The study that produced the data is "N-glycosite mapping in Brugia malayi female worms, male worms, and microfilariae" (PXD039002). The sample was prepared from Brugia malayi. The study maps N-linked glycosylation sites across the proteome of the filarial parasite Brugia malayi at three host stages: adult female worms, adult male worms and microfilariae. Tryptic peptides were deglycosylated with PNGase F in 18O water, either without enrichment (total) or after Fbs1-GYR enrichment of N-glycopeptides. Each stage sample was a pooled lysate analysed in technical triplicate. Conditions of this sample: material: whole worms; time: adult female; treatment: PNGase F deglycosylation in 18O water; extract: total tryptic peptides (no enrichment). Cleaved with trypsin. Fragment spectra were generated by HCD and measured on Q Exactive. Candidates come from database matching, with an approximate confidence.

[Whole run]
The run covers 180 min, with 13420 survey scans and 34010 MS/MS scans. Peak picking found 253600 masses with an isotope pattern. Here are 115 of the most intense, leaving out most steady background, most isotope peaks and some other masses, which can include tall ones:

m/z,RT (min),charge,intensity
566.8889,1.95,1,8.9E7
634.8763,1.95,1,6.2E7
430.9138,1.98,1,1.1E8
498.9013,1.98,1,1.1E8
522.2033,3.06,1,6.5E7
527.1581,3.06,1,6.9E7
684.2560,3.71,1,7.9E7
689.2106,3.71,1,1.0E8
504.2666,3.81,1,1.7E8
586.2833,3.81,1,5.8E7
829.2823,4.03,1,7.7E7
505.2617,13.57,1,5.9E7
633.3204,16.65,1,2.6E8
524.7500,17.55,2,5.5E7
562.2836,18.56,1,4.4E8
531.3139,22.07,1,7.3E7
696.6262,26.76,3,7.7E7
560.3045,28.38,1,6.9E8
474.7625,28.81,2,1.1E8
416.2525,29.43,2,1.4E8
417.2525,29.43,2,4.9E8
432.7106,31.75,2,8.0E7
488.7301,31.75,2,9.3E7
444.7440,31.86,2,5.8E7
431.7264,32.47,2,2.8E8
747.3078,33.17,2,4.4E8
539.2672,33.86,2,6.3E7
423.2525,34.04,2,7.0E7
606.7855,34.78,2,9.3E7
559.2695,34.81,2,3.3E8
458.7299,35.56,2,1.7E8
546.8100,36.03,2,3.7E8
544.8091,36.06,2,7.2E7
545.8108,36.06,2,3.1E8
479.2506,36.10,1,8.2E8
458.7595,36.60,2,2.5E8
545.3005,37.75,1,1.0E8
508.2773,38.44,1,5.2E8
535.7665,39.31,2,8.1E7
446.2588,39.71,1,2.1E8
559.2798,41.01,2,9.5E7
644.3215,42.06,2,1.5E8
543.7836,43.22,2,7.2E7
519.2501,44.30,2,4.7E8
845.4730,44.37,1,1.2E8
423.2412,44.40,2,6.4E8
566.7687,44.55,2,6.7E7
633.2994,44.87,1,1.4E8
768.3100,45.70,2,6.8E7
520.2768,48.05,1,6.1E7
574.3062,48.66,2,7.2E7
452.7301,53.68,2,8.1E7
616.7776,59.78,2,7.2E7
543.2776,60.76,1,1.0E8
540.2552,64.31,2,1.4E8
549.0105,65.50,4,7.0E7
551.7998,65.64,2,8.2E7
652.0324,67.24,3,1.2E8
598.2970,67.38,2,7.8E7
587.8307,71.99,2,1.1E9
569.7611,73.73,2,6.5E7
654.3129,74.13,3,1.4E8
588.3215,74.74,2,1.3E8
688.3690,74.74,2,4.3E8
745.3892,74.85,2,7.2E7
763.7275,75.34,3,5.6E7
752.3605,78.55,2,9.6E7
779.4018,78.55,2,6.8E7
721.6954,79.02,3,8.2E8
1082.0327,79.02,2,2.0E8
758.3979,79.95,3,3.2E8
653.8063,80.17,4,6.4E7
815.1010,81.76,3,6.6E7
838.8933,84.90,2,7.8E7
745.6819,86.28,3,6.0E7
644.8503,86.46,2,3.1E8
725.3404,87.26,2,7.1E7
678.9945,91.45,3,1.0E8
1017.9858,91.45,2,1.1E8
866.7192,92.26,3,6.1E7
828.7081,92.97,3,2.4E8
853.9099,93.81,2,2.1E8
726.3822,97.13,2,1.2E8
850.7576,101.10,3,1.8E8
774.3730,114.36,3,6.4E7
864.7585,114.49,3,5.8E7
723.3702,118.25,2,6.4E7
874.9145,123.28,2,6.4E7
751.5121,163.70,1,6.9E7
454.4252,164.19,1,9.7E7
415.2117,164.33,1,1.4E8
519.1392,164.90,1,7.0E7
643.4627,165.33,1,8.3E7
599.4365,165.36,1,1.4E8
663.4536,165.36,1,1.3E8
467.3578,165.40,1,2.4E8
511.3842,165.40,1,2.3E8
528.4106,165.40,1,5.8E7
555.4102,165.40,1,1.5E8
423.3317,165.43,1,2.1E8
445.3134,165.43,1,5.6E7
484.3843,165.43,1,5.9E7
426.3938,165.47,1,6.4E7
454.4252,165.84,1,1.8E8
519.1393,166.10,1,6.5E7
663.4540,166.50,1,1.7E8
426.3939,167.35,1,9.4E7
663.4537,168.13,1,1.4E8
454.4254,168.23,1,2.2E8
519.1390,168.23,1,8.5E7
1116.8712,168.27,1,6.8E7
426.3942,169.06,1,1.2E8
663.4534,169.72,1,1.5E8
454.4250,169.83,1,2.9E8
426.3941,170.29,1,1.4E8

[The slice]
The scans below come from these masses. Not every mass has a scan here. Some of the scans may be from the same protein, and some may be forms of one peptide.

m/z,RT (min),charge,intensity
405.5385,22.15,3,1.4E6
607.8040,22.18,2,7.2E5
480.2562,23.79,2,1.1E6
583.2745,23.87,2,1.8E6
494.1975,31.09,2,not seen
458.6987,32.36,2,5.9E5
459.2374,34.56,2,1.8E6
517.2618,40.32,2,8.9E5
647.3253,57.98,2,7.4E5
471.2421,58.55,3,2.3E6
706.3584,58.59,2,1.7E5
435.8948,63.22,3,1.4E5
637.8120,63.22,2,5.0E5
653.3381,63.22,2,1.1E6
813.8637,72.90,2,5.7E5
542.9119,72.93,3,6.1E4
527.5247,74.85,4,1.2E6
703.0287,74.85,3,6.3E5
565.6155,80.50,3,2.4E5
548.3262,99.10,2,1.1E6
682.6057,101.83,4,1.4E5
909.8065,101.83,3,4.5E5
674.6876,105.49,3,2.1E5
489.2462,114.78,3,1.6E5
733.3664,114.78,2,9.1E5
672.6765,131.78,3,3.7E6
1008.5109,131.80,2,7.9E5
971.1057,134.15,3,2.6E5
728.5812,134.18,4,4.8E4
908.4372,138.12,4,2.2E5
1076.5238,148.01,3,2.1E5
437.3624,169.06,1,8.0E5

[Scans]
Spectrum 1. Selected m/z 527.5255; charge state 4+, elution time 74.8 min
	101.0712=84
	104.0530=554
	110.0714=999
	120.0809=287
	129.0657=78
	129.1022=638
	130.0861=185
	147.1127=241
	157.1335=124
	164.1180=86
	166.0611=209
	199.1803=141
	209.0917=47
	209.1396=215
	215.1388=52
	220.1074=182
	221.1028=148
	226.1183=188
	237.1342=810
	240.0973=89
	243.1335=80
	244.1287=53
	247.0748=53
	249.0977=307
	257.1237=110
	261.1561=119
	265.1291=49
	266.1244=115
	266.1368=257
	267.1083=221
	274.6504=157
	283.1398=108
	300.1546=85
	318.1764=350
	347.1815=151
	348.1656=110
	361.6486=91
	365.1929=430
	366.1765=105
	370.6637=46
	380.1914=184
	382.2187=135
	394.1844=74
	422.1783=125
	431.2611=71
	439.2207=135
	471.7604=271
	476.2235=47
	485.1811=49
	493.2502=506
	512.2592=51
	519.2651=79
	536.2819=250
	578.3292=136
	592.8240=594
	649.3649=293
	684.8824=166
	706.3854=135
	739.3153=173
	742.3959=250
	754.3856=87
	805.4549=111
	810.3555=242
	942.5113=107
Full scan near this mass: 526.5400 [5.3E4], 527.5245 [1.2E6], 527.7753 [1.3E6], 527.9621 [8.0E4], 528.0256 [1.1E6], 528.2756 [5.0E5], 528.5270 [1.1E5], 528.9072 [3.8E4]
Assignments:
147.1127 y1
261.1561 y2
318.1764 y3
431.2611 y4
578.3292 y5
706.3854 y6
805.4549 y7
942.5113 y8
471.7604 y8^2
536.2819 y9^2
592.8240 y10^2
649.3649 y11^2
684.8824 y12^2
742.3959 y13^2
237.1342 b2
365.1929 b3
493.2502 b4
739.3153 b6
810.3555 b7
129.1022 y1-18
130.0861 y1-17
244.1287 y2-17
347.1815 b3-18
348.1656 b3-17
476.2235 b4-17
361.6486 b6-17^2
209.1396 a2
215.1388 internal IE-28
243.1335 internal IE
247.0748 internal MD
249.0977 internal EH-18
257.1237 internal QQ
266.1244 internal HQ
267.1083 internal EH
300.1546 internal DAL
366.1765 internal EHV
380.1914 internal IEH
394.1844 internal HQQ
512.2592 internal HVQF
101.0712 imm Q
104.0530 imm M
110.0714 imm H
120.0809 imm F
Candidate sequences:
1. VHQQMDALIEHVQFIGNK | very strong

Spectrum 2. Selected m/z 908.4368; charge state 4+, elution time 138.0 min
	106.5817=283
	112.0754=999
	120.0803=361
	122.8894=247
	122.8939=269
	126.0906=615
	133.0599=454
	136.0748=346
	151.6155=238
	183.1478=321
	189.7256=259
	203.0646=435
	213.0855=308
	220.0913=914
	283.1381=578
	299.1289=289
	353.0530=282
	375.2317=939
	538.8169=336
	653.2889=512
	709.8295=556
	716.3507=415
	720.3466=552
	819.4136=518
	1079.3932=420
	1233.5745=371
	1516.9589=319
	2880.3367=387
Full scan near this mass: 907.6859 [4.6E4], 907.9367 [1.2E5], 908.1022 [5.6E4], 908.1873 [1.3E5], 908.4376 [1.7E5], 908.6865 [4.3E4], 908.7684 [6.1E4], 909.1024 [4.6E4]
Assignments: none
Candidate sequences: no peptide assigned

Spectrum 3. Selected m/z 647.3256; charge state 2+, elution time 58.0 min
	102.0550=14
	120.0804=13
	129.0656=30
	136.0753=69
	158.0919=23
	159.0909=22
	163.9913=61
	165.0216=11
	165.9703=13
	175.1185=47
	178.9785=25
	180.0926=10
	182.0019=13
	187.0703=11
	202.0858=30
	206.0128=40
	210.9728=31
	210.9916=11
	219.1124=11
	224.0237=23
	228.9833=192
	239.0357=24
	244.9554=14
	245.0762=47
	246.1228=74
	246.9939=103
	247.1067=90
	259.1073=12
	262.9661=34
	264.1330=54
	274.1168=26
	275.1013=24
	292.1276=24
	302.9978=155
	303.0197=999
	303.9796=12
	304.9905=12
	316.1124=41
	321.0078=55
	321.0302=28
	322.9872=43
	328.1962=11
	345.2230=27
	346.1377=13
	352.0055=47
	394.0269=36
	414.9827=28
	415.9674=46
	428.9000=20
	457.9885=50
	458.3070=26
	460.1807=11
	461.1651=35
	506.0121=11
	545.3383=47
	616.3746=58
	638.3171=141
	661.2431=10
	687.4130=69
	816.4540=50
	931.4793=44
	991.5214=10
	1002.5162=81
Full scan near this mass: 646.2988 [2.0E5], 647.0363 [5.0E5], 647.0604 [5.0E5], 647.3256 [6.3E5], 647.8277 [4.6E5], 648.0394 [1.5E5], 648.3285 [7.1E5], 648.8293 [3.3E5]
Assignments:
175.1185 y1
345.2230 y3
458.3070 y4
545.3383 y5
616.3746 y6
687.4130 y7
816.4540 y8
931.4793 y9
1002.5162 y10
292.1276 b2
158.0919 y1-17
328.1962 y3-17
274.1168 b2-18
275.1013 b2-17
346.1377 b3-17
460.1807 b4-18
461.1651 b4-17
661.2431 b6-17
264.1330 a2
638.3171 precursor-18^2
316.1124 internal ADE
102.0550 imm E
136.0753 imm Y
Candidate sequences:
1. QYADEAASIGLR | very strong

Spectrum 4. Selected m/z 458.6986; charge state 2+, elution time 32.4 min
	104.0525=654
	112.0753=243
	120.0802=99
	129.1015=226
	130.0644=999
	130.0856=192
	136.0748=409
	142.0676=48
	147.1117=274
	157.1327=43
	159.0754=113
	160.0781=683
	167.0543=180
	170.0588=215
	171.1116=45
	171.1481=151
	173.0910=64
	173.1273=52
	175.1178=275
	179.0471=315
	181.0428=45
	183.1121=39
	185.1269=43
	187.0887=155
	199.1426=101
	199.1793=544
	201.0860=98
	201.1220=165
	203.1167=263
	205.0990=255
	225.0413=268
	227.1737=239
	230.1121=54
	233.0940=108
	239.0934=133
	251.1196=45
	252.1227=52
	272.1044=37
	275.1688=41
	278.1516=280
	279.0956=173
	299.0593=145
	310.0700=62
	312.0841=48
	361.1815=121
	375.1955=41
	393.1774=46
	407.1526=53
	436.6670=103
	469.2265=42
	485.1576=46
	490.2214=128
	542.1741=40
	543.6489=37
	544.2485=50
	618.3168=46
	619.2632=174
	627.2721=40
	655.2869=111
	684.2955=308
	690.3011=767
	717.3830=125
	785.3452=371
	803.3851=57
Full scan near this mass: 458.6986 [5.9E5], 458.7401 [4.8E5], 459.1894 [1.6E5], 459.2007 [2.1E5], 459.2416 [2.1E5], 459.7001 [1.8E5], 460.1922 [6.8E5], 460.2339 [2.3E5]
Assignments:
147.1117 y1
278.1516 y2
393.1774 y3
627.2721 y5
684.2955 y6
785.3452 y7
233.0940 b2
129.1015 y1-18
130.0856 y1-17
272.1044 b3-18
205.0990 a2
230.1121 internal TGA
407.1526 internal GAYD
104.0525 imm M
136.0748 imm Y
Candidate sequences:
1. MTGAYDMK | very strong

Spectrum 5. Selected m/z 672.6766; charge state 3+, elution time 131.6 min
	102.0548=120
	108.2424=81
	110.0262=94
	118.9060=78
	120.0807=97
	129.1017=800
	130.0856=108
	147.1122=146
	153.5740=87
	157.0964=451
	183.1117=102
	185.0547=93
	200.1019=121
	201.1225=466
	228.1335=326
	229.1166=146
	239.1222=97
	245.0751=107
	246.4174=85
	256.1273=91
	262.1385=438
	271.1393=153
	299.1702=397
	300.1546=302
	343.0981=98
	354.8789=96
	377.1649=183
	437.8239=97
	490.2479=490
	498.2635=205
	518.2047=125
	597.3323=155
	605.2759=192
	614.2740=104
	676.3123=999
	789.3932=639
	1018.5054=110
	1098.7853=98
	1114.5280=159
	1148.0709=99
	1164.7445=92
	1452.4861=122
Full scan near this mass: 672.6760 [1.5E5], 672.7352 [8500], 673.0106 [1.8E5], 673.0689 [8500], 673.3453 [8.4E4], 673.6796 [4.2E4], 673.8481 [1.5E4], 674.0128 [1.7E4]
Assignments:
147.1122 y1
262.1385 y2
377.1649 y3
490.2479 y4
605.2759 y5
676.3123 y6
789.3932 y7
157.0964 b2
228.1335 b3
299.1702 b4
498.2635 b6
597.3323 b7
1114.5280 b12
130.0856 y1-17
129.1017 a2
200.1019 internal AQ
201.1225 internal VE-28
229.1166 internal VE
245.0751 internal ED
271.1393 internal AAQ
300.1546 internal LAD
102.0548 imm E
Candidate sequences:
1. GVAAQAVSSVEDILADLDDK | very strong

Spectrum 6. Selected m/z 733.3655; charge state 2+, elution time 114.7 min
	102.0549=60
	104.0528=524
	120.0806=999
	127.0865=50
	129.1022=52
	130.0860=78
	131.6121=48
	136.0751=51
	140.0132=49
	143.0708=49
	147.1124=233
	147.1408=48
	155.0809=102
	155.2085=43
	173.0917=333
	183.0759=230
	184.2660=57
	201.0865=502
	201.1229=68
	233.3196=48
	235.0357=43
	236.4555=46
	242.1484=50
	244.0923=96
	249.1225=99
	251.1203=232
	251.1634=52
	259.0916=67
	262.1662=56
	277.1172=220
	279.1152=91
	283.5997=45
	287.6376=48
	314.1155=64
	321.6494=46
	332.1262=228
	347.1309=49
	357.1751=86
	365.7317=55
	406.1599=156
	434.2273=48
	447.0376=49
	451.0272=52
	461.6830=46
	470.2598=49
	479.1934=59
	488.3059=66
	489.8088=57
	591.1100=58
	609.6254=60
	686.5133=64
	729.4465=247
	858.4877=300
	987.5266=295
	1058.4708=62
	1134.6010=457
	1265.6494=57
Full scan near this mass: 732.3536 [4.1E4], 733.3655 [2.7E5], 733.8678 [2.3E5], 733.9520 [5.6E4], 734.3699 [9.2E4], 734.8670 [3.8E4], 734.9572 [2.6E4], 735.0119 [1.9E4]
Assignments:
147.1124 y1
488.3059 y4
729.4465 y6
858.4877 y7
987.5266 y8
1134.6010 y9
1265.6494 y10
201.0865 b2
332.1262 b3
479.1934 b4
129.1022 y1-18
130.0860 y1-17
183.0759 b2-18
314.1155 b3-18
102.0549 a1
173.0917 a2
242.1484 internal LQ
244.0923 internal QD
249.1225 internal FE-28
251.1203 internal MF-28
259.0916 internal EE
277.1172 internal FE
279.1152 internal MF
357.1751 internal LQD
406.1599 internal FEE
470.2598 internal LQDL
104.0528 imm M
120.0806 imm F
Candidate sequences:
1. EAMFEELQDLIK | very strong

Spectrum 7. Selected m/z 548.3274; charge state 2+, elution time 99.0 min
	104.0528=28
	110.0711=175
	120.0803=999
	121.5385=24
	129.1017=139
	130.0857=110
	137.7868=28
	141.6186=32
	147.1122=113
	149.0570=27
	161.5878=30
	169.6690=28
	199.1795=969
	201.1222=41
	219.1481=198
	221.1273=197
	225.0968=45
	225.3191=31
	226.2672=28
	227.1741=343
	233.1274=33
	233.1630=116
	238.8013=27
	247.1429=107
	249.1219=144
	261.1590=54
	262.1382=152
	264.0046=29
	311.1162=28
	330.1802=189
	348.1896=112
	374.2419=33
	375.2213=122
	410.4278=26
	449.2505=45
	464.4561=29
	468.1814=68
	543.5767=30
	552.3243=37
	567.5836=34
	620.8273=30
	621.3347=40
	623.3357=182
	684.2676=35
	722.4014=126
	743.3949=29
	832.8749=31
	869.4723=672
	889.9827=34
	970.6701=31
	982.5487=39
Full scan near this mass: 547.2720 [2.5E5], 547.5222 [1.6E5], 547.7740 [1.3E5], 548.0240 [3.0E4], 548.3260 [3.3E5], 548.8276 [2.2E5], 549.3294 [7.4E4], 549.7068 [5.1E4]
Assignments:
147.1122 y1
262.1382 y2
375.2213 y3
623.3357 y5
722.4014 y6
869.4723 y7
982.5487 y8
227.1741 b2
374.2419 b3
129.1017 y1-18
130.0857 y1-17
199.1795 a2
201.1222 internal VT
219.1481 internal FV-28
221.1273 internal TF-28
233.1630 internal IF-28
247.1429 internal FV
249.1219 internal TF
261.1590 internal IF
330.1802 internal FVT-18
348.1896 internal FVT
120.0803 imm F
Candidate sequences:
1. IIFVTFLDK | very strong

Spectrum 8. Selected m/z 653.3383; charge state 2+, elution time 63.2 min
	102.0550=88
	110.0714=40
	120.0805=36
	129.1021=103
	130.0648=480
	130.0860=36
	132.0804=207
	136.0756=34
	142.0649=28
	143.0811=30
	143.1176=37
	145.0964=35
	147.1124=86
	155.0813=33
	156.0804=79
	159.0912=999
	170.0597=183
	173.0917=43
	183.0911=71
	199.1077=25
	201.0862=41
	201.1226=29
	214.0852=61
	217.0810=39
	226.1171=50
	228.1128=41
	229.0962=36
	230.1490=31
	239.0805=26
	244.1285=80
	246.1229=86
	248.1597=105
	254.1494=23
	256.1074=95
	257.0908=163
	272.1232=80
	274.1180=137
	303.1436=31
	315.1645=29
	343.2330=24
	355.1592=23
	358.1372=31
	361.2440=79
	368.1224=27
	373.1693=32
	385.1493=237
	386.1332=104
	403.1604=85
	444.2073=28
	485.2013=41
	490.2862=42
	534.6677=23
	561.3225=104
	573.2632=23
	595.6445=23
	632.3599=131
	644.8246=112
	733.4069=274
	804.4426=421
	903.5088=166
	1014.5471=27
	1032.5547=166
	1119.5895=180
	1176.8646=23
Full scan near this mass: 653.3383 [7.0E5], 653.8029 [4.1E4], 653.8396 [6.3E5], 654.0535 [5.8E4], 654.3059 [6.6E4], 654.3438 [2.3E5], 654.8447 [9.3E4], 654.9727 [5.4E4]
Assignments:
147.1124 y1
248.1597 y2
361.2440 y3
490.2862 y4
561.3225 y5
632.3599 y6
733.4069 y7
804.4426 y8
903.5088 y9
1032.5547 y10
1119.5895 y11
274.1180 b2
403.1604 b3
573.2632 b5
129.1021 y1-18
130.0860 y1-17
230.1490 y2-18
343.2330 y3-18
1014.5471 y10-18
256.1074 b2-18
385.1493 b3-18
246.1229 a2
644.8246 precursor-17^2
143.0811 internal AA
145.0964 internal AT-28
155.0813 internal AT-18
173.0917 internal AT
201.0862 internal AE
217.0810 internal SE
226.1171 internal ATA-18
244.1285 internal ATA
272.1232 internal AAE
315.1645 internal ATAA
373.1693 internal TAAE
102.0550 imm E
159.0912 imm W
Candidate sequences:
1. WSEVATAAELTK | very strong

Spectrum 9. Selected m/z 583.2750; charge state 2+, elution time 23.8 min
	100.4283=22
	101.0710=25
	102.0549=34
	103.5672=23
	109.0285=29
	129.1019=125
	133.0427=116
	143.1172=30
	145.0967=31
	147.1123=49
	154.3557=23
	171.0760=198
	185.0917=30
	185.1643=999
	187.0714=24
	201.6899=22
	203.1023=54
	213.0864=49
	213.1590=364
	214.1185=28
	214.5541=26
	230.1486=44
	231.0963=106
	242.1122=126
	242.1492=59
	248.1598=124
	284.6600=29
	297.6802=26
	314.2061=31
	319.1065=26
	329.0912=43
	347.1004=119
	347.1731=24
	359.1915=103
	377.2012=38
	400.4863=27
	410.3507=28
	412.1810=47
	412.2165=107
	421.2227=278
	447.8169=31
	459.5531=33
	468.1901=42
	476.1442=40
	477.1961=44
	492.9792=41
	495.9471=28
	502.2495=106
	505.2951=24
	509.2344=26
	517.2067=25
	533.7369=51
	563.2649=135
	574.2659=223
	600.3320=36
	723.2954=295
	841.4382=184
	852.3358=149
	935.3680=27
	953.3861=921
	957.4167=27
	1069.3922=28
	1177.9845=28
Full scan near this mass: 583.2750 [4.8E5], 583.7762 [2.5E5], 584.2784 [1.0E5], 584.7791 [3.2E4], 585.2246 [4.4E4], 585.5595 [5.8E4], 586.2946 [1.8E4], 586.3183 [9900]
Assignments:
147.1123 y1
248.1598 y2
377.2012 y3
563.2649 y5
723.2954 y6
852.3358 y7
953.3861 y8
477.1961 y8^2
533.7369 y9^2
213.1590 b2
314.2061 b3
129.1019 y1-18
230.1486 y2-18
359.1915 y3-18
935.3680 y8-18
468.1901 y8-18^2
185.1643 a2
574.2659 precursor-18^2
187.0714 internal GE
203.1023 internal TE-28
213.0864 internal TE-18
231.0963 internal TE
329.0912 internal EC(cam)G-18
347.1004 internal EC(cam)G
476.1442 internal EC(cam)GE
102.0549 imm E
133.0427 imm C(cam)
Candidate sequences:
1. VITEC(cam)GEETK | very strong

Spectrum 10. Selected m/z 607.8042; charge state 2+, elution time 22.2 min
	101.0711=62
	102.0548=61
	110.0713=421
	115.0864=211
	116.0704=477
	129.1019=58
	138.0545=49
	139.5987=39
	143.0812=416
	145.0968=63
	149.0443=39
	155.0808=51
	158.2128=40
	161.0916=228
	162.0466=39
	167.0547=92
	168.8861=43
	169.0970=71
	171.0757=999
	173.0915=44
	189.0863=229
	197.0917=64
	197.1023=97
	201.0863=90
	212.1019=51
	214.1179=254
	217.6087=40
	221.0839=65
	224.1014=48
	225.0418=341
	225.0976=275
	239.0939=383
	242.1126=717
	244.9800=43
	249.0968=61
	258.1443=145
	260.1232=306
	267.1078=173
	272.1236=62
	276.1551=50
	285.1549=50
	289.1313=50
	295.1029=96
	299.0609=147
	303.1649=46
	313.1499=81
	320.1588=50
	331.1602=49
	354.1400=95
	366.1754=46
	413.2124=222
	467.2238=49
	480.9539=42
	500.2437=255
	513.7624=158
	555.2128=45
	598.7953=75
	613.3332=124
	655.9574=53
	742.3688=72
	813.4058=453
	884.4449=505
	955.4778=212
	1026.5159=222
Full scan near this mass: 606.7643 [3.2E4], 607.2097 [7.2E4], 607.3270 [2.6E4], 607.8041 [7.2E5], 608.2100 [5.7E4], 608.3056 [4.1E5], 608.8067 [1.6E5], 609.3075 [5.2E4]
Assignments:
276.1551 y2
413.2124 y3
500.2437 y4
613.3332 y5
742.3688 y6
813.4058 y7
884.4449 y8
955.4778 y9
1026.5159 y10
513.7624 y10^2
189.0863 b2
260.1232 b3
331.1602 b4
129.1019 y1-18
258.1443 y2-18
171.0757 b2-18
242.1126 b3-18
313.1499 b4-18
161.0916 a2
303.1649 a4
598.7953 precursor-18^2
115.0864 internal AA-28
143.0812 internal AA
145.0968 internal TA-28
155.0808 internal TA-18
173.0915 internal TA
197.1023 internal SH-28
201.0863 internal AE
214.1179 internal AAA
225.0976 internal SH
249.0968 internal HE-18
267.1078 internal HE
272.1236 internal AAE
285.1549 internal AAAA
354.1400 internal SHE
467.2238 internal EISH
102.0548 imm E
110.0713 imm H
Candidate sequences:
1. STAAAAEISHEK | very strong

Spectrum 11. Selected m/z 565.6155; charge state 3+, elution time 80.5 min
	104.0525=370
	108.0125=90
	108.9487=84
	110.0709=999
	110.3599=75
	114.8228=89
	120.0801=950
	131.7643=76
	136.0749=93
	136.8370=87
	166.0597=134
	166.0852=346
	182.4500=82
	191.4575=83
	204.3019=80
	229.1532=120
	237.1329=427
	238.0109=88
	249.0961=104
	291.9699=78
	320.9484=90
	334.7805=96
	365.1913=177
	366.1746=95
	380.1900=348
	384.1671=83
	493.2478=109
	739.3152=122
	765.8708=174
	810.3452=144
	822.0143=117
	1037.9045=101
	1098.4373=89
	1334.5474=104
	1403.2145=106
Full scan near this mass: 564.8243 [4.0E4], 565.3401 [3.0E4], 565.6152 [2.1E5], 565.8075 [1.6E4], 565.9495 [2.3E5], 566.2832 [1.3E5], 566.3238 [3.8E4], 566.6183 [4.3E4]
Compared with scan 1, this peptide measures about 412.25 Da lighter. Shared peaks include that scan's b2, b3, b4, b6 and b7. Moved by the same mass: scan 1's y5 to 166.0852 (y1 here).
Assignments:
166.0852 y1
237.1329 b2
365.1913 b3
493.2478 b4
739.3152 b6
810.3452 b7
366.1746 internal EHV
380.1900 internal IEH
104.0525 imm M
110.0709 imm H
120.0801 imm F
Candidate sequences:
1. VHQQMDALIEHVQF | strong

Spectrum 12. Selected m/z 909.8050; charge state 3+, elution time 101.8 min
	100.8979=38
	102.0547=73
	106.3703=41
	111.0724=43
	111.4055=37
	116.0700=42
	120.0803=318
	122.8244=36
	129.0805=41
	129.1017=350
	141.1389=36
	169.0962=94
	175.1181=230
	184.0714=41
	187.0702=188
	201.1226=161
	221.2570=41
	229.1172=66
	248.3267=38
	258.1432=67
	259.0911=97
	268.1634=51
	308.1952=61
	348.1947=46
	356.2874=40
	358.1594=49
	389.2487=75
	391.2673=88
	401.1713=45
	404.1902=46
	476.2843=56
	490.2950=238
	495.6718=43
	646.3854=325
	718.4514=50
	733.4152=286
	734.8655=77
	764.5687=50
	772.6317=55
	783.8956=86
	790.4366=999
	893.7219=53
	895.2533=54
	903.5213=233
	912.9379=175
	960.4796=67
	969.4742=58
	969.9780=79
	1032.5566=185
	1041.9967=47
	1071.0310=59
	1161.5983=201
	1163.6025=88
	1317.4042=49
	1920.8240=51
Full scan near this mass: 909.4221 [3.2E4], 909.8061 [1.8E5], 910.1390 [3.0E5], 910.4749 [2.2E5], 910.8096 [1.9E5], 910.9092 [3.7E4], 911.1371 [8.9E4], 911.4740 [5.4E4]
Assignments:
175.1181 y1
389.2487 y3
490.2950 y4
646.3854 y6
733.4152 y7
790.4366 y8
903.5213 y9
1032.5566 y10
1161.5983 y11
783.8956 b16^2
912.9379 b18^2
969.4742 b19^2
960.4796 b19-18^2
169.0962 internal PA
187.0702 internal EG
201.1226 internal VT
229.1172 internal EV
258.1432 internal IGS
259.0911 internal EE
268.1634 internal PAV
308.1952 internal PPL
358.1594 internal EVE
476.2843 internal PPLPA
102.0547 imm E
120.0803 imm F
969.9780 b19^2 iso1
Candidate sequences:
1. KPPLPAVGGMEGFGEVEEIGSGVTTLR | strong

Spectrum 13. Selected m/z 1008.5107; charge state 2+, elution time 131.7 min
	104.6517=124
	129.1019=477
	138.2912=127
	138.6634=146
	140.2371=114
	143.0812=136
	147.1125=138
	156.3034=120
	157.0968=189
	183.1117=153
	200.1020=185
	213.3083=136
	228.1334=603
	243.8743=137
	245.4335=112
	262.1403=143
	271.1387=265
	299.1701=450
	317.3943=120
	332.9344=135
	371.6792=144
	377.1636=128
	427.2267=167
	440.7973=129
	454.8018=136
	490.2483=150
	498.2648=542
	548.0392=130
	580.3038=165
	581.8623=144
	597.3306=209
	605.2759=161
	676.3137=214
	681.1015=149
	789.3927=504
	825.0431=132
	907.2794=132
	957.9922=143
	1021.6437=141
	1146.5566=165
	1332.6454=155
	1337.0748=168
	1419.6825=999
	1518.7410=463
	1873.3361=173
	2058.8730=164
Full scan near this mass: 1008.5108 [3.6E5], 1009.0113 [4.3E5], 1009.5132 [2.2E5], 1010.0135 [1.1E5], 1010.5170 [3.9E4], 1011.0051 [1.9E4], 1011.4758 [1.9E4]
Same neutral mass as scan 5, at another charge and at about the same time. Shared peaks include scan 5's b7, y1, y2, y3, y4, y5, y6 and y7.
Assignments:
147.1125 y1
262.1403 y2
377.1636 y3
490.2483 y4
605.2759 y5
676.3137 y6
789.3927 y7
1146.5566 y10
1332.6454 y12
1419.6825 y13
1518.7410 y14
157.0968 b2
228.1334 b3
299.1701 b4
427.2267 b5
498.2648 b6
597.3306 b7
580.3038 b7-17
129.1019 a2
143.0812 internal AA
200.1020 internal AQ
271.1387 internal AAQ
Candidate sequences:
1. GVAAQAVSSVEDILADLDDK | very strong

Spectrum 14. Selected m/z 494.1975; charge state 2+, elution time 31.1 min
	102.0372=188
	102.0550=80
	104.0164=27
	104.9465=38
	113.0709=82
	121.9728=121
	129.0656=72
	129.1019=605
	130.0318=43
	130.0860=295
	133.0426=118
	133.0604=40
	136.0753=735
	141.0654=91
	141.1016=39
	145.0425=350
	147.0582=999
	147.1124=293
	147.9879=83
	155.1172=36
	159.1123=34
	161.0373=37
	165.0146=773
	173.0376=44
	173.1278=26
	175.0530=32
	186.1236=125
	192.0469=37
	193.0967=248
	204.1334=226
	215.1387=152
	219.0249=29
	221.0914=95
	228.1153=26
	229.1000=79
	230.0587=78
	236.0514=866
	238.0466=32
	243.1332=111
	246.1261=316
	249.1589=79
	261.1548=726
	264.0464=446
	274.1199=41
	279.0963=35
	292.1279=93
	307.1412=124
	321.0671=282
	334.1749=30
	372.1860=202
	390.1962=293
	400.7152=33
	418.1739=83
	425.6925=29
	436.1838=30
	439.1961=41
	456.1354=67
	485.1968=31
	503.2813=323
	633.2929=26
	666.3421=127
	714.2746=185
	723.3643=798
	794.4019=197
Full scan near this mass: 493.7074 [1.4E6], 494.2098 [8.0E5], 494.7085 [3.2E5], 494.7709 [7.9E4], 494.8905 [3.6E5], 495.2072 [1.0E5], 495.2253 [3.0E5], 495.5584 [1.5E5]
Assignments:
147.1124 y1
307.1412 y2
436.1838 y3
714.2746 y5
274.1199 b2
129.1019 y1-18
130.0860 y1-17
418.1739 y3-18
133.0426 a1
246.1261 a2
485.1968 precursor-18^2
102.0550 imm E
136.0753 imm Y
Candidate sequences:
1. C(cam)LYDEC(cam)K | strong

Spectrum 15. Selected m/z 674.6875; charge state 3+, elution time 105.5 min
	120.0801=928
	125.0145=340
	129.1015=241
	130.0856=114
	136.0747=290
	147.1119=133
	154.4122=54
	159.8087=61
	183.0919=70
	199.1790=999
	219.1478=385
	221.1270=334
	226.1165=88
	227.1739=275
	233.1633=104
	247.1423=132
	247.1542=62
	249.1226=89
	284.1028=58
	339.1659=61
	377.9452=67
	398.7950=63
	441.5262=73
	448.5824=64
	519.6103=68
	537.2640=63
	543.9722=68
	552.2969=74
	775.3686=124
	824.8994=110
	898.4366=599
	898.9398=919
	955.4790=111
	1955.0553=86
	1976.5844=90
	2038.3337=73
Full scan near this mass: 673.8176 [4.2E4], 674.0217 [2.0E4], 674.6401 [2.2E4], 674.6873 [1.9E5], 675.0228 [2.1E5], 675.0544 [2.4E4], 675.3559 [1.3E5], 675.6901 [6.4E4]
Assignments:
147.1119 y1
552.2969 y4
775.3686 y12^2
824.8994 y13^2
898.4366 y14^2
227.1739 b2
129.1015 y1-18
130.0856 y1-17
199.1790 a2
219.1478 internal FV-28
221.1270 internal TF-28
247.1423 internal FV
249.1226 internal TF
120.0801 imm F
136.0747 imm Y
898.9398 y14^2 iso1
Candidate sequences:
1. IIFVTFLDKDYDLYEK | strong

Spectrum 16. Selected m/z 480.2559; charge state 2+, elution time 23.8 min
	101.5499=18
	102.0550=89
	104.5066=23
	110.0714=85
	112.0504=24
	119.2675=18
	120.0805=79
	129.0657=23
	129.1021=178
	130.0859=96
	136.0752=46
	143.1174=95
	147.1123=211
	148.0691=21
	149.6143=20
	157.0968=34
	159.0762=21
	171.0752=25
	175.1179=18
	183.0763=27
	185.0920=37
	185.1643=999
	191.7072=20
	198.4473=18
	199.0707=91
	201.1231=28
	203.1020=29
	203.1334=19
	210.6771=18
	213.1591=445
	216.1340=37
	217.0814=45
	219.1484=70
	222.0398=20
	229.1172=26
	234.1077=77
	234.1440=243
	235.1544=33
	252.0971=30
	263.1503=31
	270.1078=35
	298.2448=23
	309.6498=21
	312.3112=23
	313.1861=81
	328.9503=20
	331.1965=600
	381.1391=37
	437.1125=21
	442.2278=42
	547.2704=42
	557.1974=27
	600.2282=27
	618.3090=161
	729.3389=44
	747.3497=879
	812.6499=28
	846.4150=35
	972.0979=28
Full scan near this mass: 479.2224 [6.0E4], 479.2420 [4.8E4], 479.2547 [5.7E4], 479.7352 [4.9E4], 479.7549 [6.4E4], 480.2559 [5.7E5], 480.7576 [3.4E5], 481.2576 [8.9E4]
Assignments:
147.1123 y1
234.1440 y2
331.1965 y3
547.2704 y5
618.3090 y6
747.3497 y7
846.4150 y8
213.1591 b2
129.1021 y1-18
130.0859 y1-17
216.1340 y2-18
313.1861 y3-18
442.2278 y4-18
729.3389 y7-18
185.1643 a2
157.0968 internal PS-28
159.0762 internal AS
185.0920 internal PS
199.0707 internal SE-18
201.1231 internal VE-28
217.0814 internal SE
229.1172 internal VE
102.0550 imm E
Candidate sequences:
1. LVEASEPSK | very strong

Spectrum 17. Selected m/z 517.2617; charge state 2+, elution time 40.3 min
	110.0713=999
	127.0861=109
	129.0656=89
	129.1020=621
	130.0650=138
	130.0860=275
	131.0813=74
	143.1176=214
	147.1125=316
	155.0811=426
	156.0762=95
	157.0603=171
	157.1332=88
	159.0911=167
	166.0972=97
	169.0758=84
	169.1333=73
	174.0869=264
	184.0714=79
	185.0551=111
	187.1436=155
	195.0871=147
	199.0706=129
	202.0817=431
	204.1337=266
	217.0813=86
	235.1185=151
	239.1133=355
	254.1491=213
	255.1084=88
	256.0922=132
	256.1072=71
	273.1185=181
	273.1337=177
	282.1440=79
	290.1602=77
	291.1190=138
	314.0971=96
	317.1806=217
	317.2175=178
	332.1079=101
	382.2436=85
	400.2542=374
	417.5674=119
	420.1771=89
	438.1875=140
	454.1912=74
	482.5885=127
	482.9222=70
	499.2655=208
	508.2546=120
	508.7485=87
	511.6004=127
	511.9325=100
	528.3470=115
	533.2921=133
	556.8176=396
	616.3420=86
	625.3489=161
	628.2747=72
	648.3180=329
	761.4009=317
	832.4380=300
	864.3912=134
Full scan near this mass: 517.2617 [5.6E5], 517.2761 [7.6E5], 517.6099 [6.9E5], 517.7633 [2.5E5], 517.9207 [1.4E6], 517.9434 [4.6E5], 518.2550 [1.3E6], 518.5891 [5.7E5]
Assignments:
147.1125 y1
204.1337 y2
317.2175 y3
533.2921 y5
648.3180 y6
761.4009 y7
832.4380 y8
202.0817 b2
273.1185 b3
129.1020 y1-18
130.0860 y1-17
184.0714 b2-18
185.0551 b2-17
255.1084 b3-18
256.0922 b3-17
174.0869 a2
508.2546 precursor-18^2
508.7485 precursor-17^2
314.0971 internal DTD-18
332.1079 internal DTD
Candidate sequences:
1. NSAIDTDLGK | very strong

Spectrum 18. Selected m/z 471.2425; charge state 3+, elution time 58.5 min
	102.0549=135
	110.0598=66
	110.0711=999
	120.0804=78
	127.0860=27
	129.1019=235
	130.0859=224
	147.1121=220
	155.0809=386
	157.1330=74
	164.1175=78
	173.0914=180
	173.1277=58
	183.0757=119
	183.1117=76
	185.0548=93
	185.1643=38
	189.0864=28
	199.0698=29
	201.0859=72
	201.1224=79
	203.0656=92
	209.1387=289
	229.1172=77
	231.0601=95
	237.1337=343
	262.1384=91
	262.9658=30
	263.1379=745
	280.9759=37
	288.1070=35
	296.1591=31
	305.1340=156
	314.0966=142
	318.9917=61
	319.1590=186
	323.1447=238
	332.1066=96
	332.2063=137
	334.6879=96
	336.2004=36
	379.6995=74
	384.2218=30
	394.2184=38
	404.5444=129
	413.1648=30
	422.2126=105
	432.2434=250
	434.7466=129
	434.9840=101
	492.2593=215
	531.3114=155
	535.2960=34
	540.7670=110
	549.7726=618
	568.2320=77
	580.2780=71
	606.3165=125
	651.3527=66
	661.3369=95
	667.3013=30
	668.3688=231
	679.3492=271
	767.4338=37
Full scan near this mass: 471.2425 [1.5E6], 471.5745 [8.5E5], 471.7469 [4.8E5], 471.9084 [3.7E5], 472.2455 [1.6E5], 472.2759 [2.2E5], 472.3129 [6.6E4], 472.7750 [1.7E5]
Assignments:
147.1121 y1
262.1384 y2
319.1590 y3
432.2434 y4
531.3114 y5
668.3688 y6
334.6879 y6^2
767.4338 y7
384.2218 y7^2
434.7466 y8^2
492.2593 y9^2
549.7726 y10^2
606.3165 y11^2
404.5444 y11^3
201.0859 b2
129.1019 y1-18
130.0859 y1-17
540.7670 y10-18^2
183.0757 b2-18
296.1591 b3-18
102.0549 a1
173.0914 a2
173.1277 internal TV-28
183.1117 internal TV-18
201.1224 internal TV
203.0656 internal DD-28
209.1387 internal VH-28
229.1172 internal LD
231.0601 internal DD
237.1337 internal VH
314.0966 internal DDT-18
332.1066 internal DDT
336.2004 internal VHV
110.0711 imm H
Candidate sequences:
1. EALDDTVHVLGDK | very strong

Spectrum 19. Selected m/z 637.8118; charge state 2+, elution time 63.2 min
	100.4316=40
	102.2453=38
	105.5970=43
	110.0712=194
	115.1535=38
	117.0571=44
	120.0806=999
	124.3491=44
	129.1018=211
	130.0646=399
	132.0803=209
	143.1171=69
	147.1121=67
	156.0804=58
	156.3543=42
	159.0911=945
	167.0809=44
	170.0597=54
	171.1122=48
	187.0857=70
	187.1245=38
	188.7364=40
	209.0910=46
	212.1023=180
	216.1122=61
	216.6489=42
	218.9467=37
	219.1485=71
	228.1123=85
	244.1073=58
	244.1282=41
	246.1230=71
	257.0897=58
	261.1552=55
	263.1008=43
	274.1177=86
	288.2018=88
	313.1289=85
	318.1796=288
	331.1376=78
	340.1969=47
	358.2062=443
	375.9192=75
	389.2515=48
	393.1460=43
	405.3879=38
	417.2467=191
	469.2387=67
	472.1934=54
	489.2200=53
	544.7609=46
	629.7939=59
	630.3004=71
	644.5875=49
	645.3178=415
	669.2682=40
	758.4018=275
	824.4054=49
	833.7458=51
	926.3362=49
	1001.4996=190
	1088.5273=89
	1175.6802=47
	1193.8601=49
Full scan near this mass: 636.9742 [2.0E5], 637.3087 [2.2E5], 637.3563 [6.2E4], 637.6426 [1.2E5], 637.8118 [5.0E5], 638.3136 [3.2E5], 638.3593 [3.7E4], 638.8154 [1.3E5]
Assignments:
147.1121 y1
261.1552 y2
358.2062 y3
645.3178 y6
758.4018 y7
1001.4996 y9
1088.5273 y10
274.1177 b2
331.1376 b3
630.3004 b5
129.1018 y1-18
244.1282 y2-17
340.1969 y3-18
469.2387 y4-18
313.1289 b3-18
246.1230 a2
159.0911 imm W
Candidate sequences:
1. WSGWIGTEPNK | very strong

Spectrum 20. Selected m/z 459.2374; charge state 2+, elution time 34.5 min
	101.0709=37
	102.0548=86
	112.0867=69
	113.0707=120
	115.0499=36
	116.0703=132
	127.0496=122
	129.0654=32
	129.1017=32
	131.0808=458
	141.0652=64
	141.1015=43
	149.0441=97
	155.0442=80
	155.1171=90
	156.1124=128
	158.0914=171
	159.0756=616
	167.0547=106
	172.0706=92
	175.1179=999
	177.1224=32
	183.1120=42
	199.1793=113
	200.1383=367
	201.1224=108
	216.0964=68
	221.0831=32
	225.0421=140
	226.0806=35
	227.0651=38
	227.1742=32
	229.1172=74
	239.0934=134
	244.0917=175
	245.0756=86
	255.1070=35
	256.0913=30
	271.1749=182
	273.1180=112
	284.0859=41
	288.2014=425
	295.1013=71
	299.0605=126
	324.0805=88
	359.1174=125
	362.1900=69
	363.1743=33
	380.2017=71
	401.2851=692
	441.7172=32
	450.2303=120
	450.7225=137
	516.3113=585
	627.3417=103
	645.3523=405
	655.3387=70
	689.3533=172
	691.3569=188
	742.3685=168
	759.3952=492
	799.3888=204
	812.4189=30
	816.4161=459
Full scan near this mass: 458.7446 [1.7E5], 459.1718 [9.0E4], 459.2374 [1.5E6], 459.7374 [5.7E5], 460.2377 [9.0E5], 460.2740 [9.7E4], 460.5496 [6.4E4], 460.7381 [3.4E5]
Assignments:
175.1179 y1
288.2014 y2
401.2851 y3
516.3113 y4
645.3523 y5
759.3952 y6
380.2017 y6^2
816.4161 y7
159.0756 b2
273.1180 b3
158.0914 y1-17
271.1749 y2-17
627.3417 y5-18
742.3685 y6-17
799.3888 y7-17
141.0652 b2-18
255.1070 b3-18
256.0913 b3-17
131.0808 a2
450.2303 precursor-18^2
450.7225 precursor-17^2
172.0706 internal GN
199.1793 internal LI-28
201.1224 internal DL-28
216.0964 internal NE-28
226.0806 internal NE-18
227.0651 internal ED-18
227.1742 internal LI
229.1172 internal DL
244.0917 internal NE
245.0756 internal ED
359.1174 internal NED
102.0548 imm E
112.0867 imm R-17
Candidate sequences:
1. TGNEDLIR | very strong

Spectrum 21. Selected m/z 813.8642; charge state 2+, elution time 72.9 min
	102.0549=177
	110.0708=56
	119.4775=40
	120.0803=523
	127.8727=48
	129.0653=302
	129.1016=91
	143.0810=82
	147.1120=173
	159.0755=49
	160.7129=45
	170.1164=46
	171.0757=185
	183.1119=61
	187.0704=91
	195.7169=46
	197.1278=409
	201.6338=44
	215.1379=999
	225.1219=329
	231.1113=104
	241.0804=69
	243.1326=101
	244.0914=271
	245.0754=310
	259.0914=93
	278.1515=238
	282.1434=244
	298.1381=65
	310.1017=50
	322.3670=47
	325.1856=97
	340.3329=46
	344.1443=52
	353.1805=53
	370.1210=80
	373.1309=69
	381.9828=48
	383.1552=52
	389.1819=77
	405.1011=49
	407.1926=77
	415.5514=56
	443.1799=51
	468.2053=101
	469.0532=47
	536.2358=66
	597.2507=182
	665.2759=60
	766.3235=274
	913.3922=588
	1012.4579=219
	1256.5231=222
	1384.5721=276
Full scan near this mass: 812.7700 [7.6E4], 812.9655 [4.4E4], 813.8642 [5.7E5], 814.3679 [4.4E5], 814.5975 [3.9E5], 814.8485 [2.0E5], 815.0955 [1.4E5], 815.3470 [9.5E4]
Assignments:
147.1120 y1
278.1515 y2
407.1926 y3
536.2358 y4
665.2759 y5
766.3235 y6
913.3922 y7
1012.4579 y8
1256.5231 y10
1384.5721 y12
243.1326 b2
129.1016 y1-18
389.1819 y3-18
225.1219 b2-18
282.1434 b3-18
353.1805 b4-18
468.2053 b5-18
597.2507 b6-18
102.0549 a1
215.1379 a2
129.0653 internal GA
159.0755 internal AD-28
187.0704 internal AD
241.0804 internal EE-18
244.0914 internal GAD
245.0754 internal DE
259.0914 internal EE
344.1443 internal DEV
373.1309 internal GADE
120.0803 imm F
Candidate sequences:
1. EIGADEVFTEEEMK | very strong

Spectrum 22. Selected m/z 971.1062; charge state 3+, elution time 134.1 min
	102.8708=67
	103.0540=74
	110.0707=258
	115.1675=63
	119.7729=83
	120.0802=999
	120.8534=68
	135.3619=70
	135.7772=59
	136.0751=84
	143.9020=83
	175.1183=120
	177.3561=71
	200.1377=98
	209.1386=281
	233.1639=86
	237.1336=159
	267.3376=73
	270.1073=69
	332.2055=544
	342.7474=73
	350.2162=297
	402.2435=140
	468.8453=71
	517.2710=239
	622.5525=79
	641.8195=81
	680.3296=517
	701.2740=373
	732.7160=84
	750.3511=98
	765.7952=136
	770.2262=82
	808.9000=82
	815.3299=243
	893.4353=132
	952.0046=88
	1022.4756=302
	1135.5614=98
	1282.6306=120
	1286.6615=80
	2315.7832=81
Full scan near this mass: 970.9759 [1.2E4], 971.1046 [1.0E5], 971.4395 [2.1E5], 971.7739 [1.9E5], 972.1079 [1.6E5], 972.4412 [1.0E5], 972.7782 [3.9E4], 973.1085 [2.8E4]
Assignments:
175.1183 y1
402.2435 y3
517.2710 y4
680.3296 y5
893.4353 y7
1022.4756 y8
1135.5614 y9
1282.6306 y10
641.8195 y10^2
237.1336 b2
350.2162 b3
750.3511 b7
701.2740 b12^2
765.7952 b13^2
815.3299 b14^2
332.2055 b3-18
209.1386 a2
270.1073 internal PDG
110.0707 imm H
120.0802 imm F
136.0751 imm Y
Candidate sequences:
1. HVLPDGMDDC(cam)NFEVFLENVYDNIR | very strong

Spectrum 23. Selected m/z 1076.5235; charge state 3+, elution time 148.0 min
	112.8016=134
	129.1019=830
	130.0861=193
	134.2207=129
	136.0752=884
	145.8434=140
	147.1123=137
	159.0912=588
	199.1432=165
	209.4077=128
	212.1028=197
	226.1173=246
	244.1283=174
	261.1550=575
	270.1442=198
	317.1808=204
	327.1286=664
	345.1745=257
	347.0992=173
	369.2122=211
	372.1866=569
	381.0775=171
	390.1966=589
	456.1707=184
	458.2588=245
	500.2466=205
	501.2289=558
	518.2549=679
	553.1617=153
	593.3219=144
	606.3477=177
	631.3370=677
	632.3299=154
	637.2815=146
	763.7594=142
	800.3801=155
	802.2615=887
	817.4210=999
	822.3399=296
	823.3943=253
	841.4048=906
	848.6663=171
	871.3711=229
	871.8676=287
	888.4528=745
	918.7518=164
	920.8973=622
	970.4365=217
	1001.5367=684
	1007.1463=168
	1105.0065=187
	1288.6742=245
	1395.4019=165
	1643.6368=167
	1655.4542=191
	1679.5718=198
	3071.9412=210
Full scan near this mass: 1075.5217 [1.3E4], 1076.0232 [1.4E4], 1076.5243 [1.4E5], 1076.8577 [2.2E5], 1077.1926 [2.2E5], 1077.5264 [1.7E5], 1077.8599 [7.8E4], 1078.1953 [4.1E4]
Assignments:
147.1123 y1
261.1550 y2
390.1966 y3
518.2549 y4
631.3370 y5
817.4210 y6
888.4528 y7
1001.5367 y8
1288.6742 y11
458.2588 b5
841.4048 b8
129.1019 y1-18
130.0861 y1-17
244.1283 y2-17
372.1866 y3-18
500.2466 y4-18
501.2289 y4-17
823.3943 b8-18
199.1432 internal VV
212.1028 internal PN
327.1286 internal PND
345.1745 internal STGV
347.0992 internal AC(cam)D
456.1707 internal PNDE
136.0752 imm Y
159.0912 imm W
Candidate sequences:
1. ISTGVYGYPNDEAC(cam)DVVVTSVLAWLQENK | strong

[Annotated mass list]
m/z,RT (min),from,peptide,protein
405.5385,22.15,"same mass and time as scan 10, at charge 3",STAAAAEISHEK,Reticulon-like protein (A0A4E9FWJ4)
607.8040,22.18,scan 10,STAAAAEISHEK,Reticulon-like protein (A0A4E9FWJ4)
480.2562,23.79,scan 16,LVEASEPSK,Glucosidase 2 subunit beta (A0A0H5SMP7)
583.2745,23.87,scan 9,VITEC(cam)GEETK,Glucosidase 2 subunit beta (A0A0H5SMP7)
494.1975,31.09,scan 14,C(cam)LYDEC(cam)K,Bm1692 (A0A0H5S8S4)
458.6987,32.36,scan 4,MTGAYDMK,Bm1692 (A0A0H5S8S4)
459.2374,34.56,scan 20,TGNEDLIR,Reticulon-like protein (A0A4E9FWJ4)
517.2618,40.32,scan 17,NSAIDTDLGK,Glucosidase 2 subunit beta (A0A0H5SMP7)
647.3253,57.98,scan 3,QYADEAASIGLR,Reticulon-like protein (A0A4E9FWJ4)
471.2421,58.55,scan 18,EALDDTVHVLGDK,Reticulon-like protein (A0A4E9FWJ4)
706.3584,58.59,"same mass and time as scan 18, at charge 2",EALDDTVHVLGDK,Reticulon-like protein (A0A4E9FWJ4)
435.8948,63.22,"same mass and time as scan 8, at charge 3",WSEVATAAELTK,Bm1692 (A0A0H5S8S4)
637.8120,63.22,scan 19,WSGWIGTEPNK,Glucosidase 2 subunit beta (A0A0H5SMP7)
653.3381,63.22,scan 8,WSEVATAAELTK,Bm1692 (A0A0H5S8S4)
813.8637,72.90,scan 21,EIGADEVFTEEEMK,bma-mecr-1
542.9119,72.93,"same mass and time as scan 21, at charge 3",EIGADEVFTEEEMK,bma-mecr-1
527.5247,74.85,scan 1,VHQQMDALIEHVQFIGNK,Reticulon-like protein (A0A4E9FWJ4)
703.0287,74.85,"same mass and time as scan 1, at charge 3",VHQQMDALIEHVQFIGNK,Reticulon-like protein (A0A4E9FWJ4)
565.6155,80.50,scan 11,VHQQMDALIEHVQF,Reticulon-like protein (A0A4E9FWJ4)
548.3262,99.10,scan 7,IIFVTFLDK,Bm1692 (A0A0H5S8S4)
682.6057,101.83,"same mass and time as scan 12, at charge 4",KPPLPAVGGMEGFGEVEEIGSGVTTLR,bma-mecr-1
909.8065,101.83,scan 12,KPPLPAVGGMEGFGEVEEIGSGVTTLR,bma-mecr-1
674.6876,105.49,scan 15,IIFVTFLDKDYDLYEK,Bm1692 (A0A0H5S8S4)
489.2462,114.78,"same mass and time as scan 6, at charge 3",EAMFEELQDLIK,bma-mecr-1
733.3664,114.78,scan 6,EAMFEELQDLIK,bma-mecr-1
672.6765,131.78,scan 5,GVAAQAVSSVEDILADLDDK,Reticulon-like protein (A0A4E9FWJ4)
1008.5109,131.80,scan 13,GVAAQAVSSVEDILADLDDK,Reticulon-like protein (A0A4E9FWJ4)
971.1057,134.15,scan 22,HVLPDGMDDC(cam)NFEVFLENVYDNIR,Glucosidase 2 subunit beta (A0A0H5SMP7)
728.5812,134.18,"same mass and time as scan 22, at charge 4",HVLPDGMDDC(cam)NFEVFLENVYDNIR,Glucosidase 2 subunit beta (A0A0H5SMP7)
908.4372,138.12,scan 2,unknown,-
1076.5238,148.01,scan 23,ISTGVYGYPNDEAC(cam)DVVVTSVLAWLQENK,Bm1692 (A0A0H5S8S4)
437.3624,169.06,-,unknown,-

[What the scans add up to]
- Scans 1, 3, 5, 10, 11, 13, 18 and 20: 7 peptides of Reticulon-like protein (Bm6202, A0A4E9FWJ4). These scans cover residues 170-182, 280-299, 322-329, 373-384, 586-603 and 688-699 of its 701 residues.
- Scans 4, 7, 8, 14, 15 and 23: 6 peptides of Bm1692 (Bm1692, A0A0H5S8S4). These scans cover residues 24-35, 84-90, 102-109, 158-186 and 192-207 of its 214 residues.
- Scans 6, 12 and 21: 3 peptides of Enoyl-[acyl-carrier-protein] reductase, mitochondrial (bma-mecr-1, A0A0I9R2T9). These scans cover residues 78-104, 211-224 and 303-314 of its 351 residues.
- Scans 9, 16, 17, 19 and 22: 5 peptides of Glucosidase 2 subunit beta (Bm7665, A0A0H5SMP7). These scans cover residues 274-297, 442-462 and 484-502 of its 528 residues.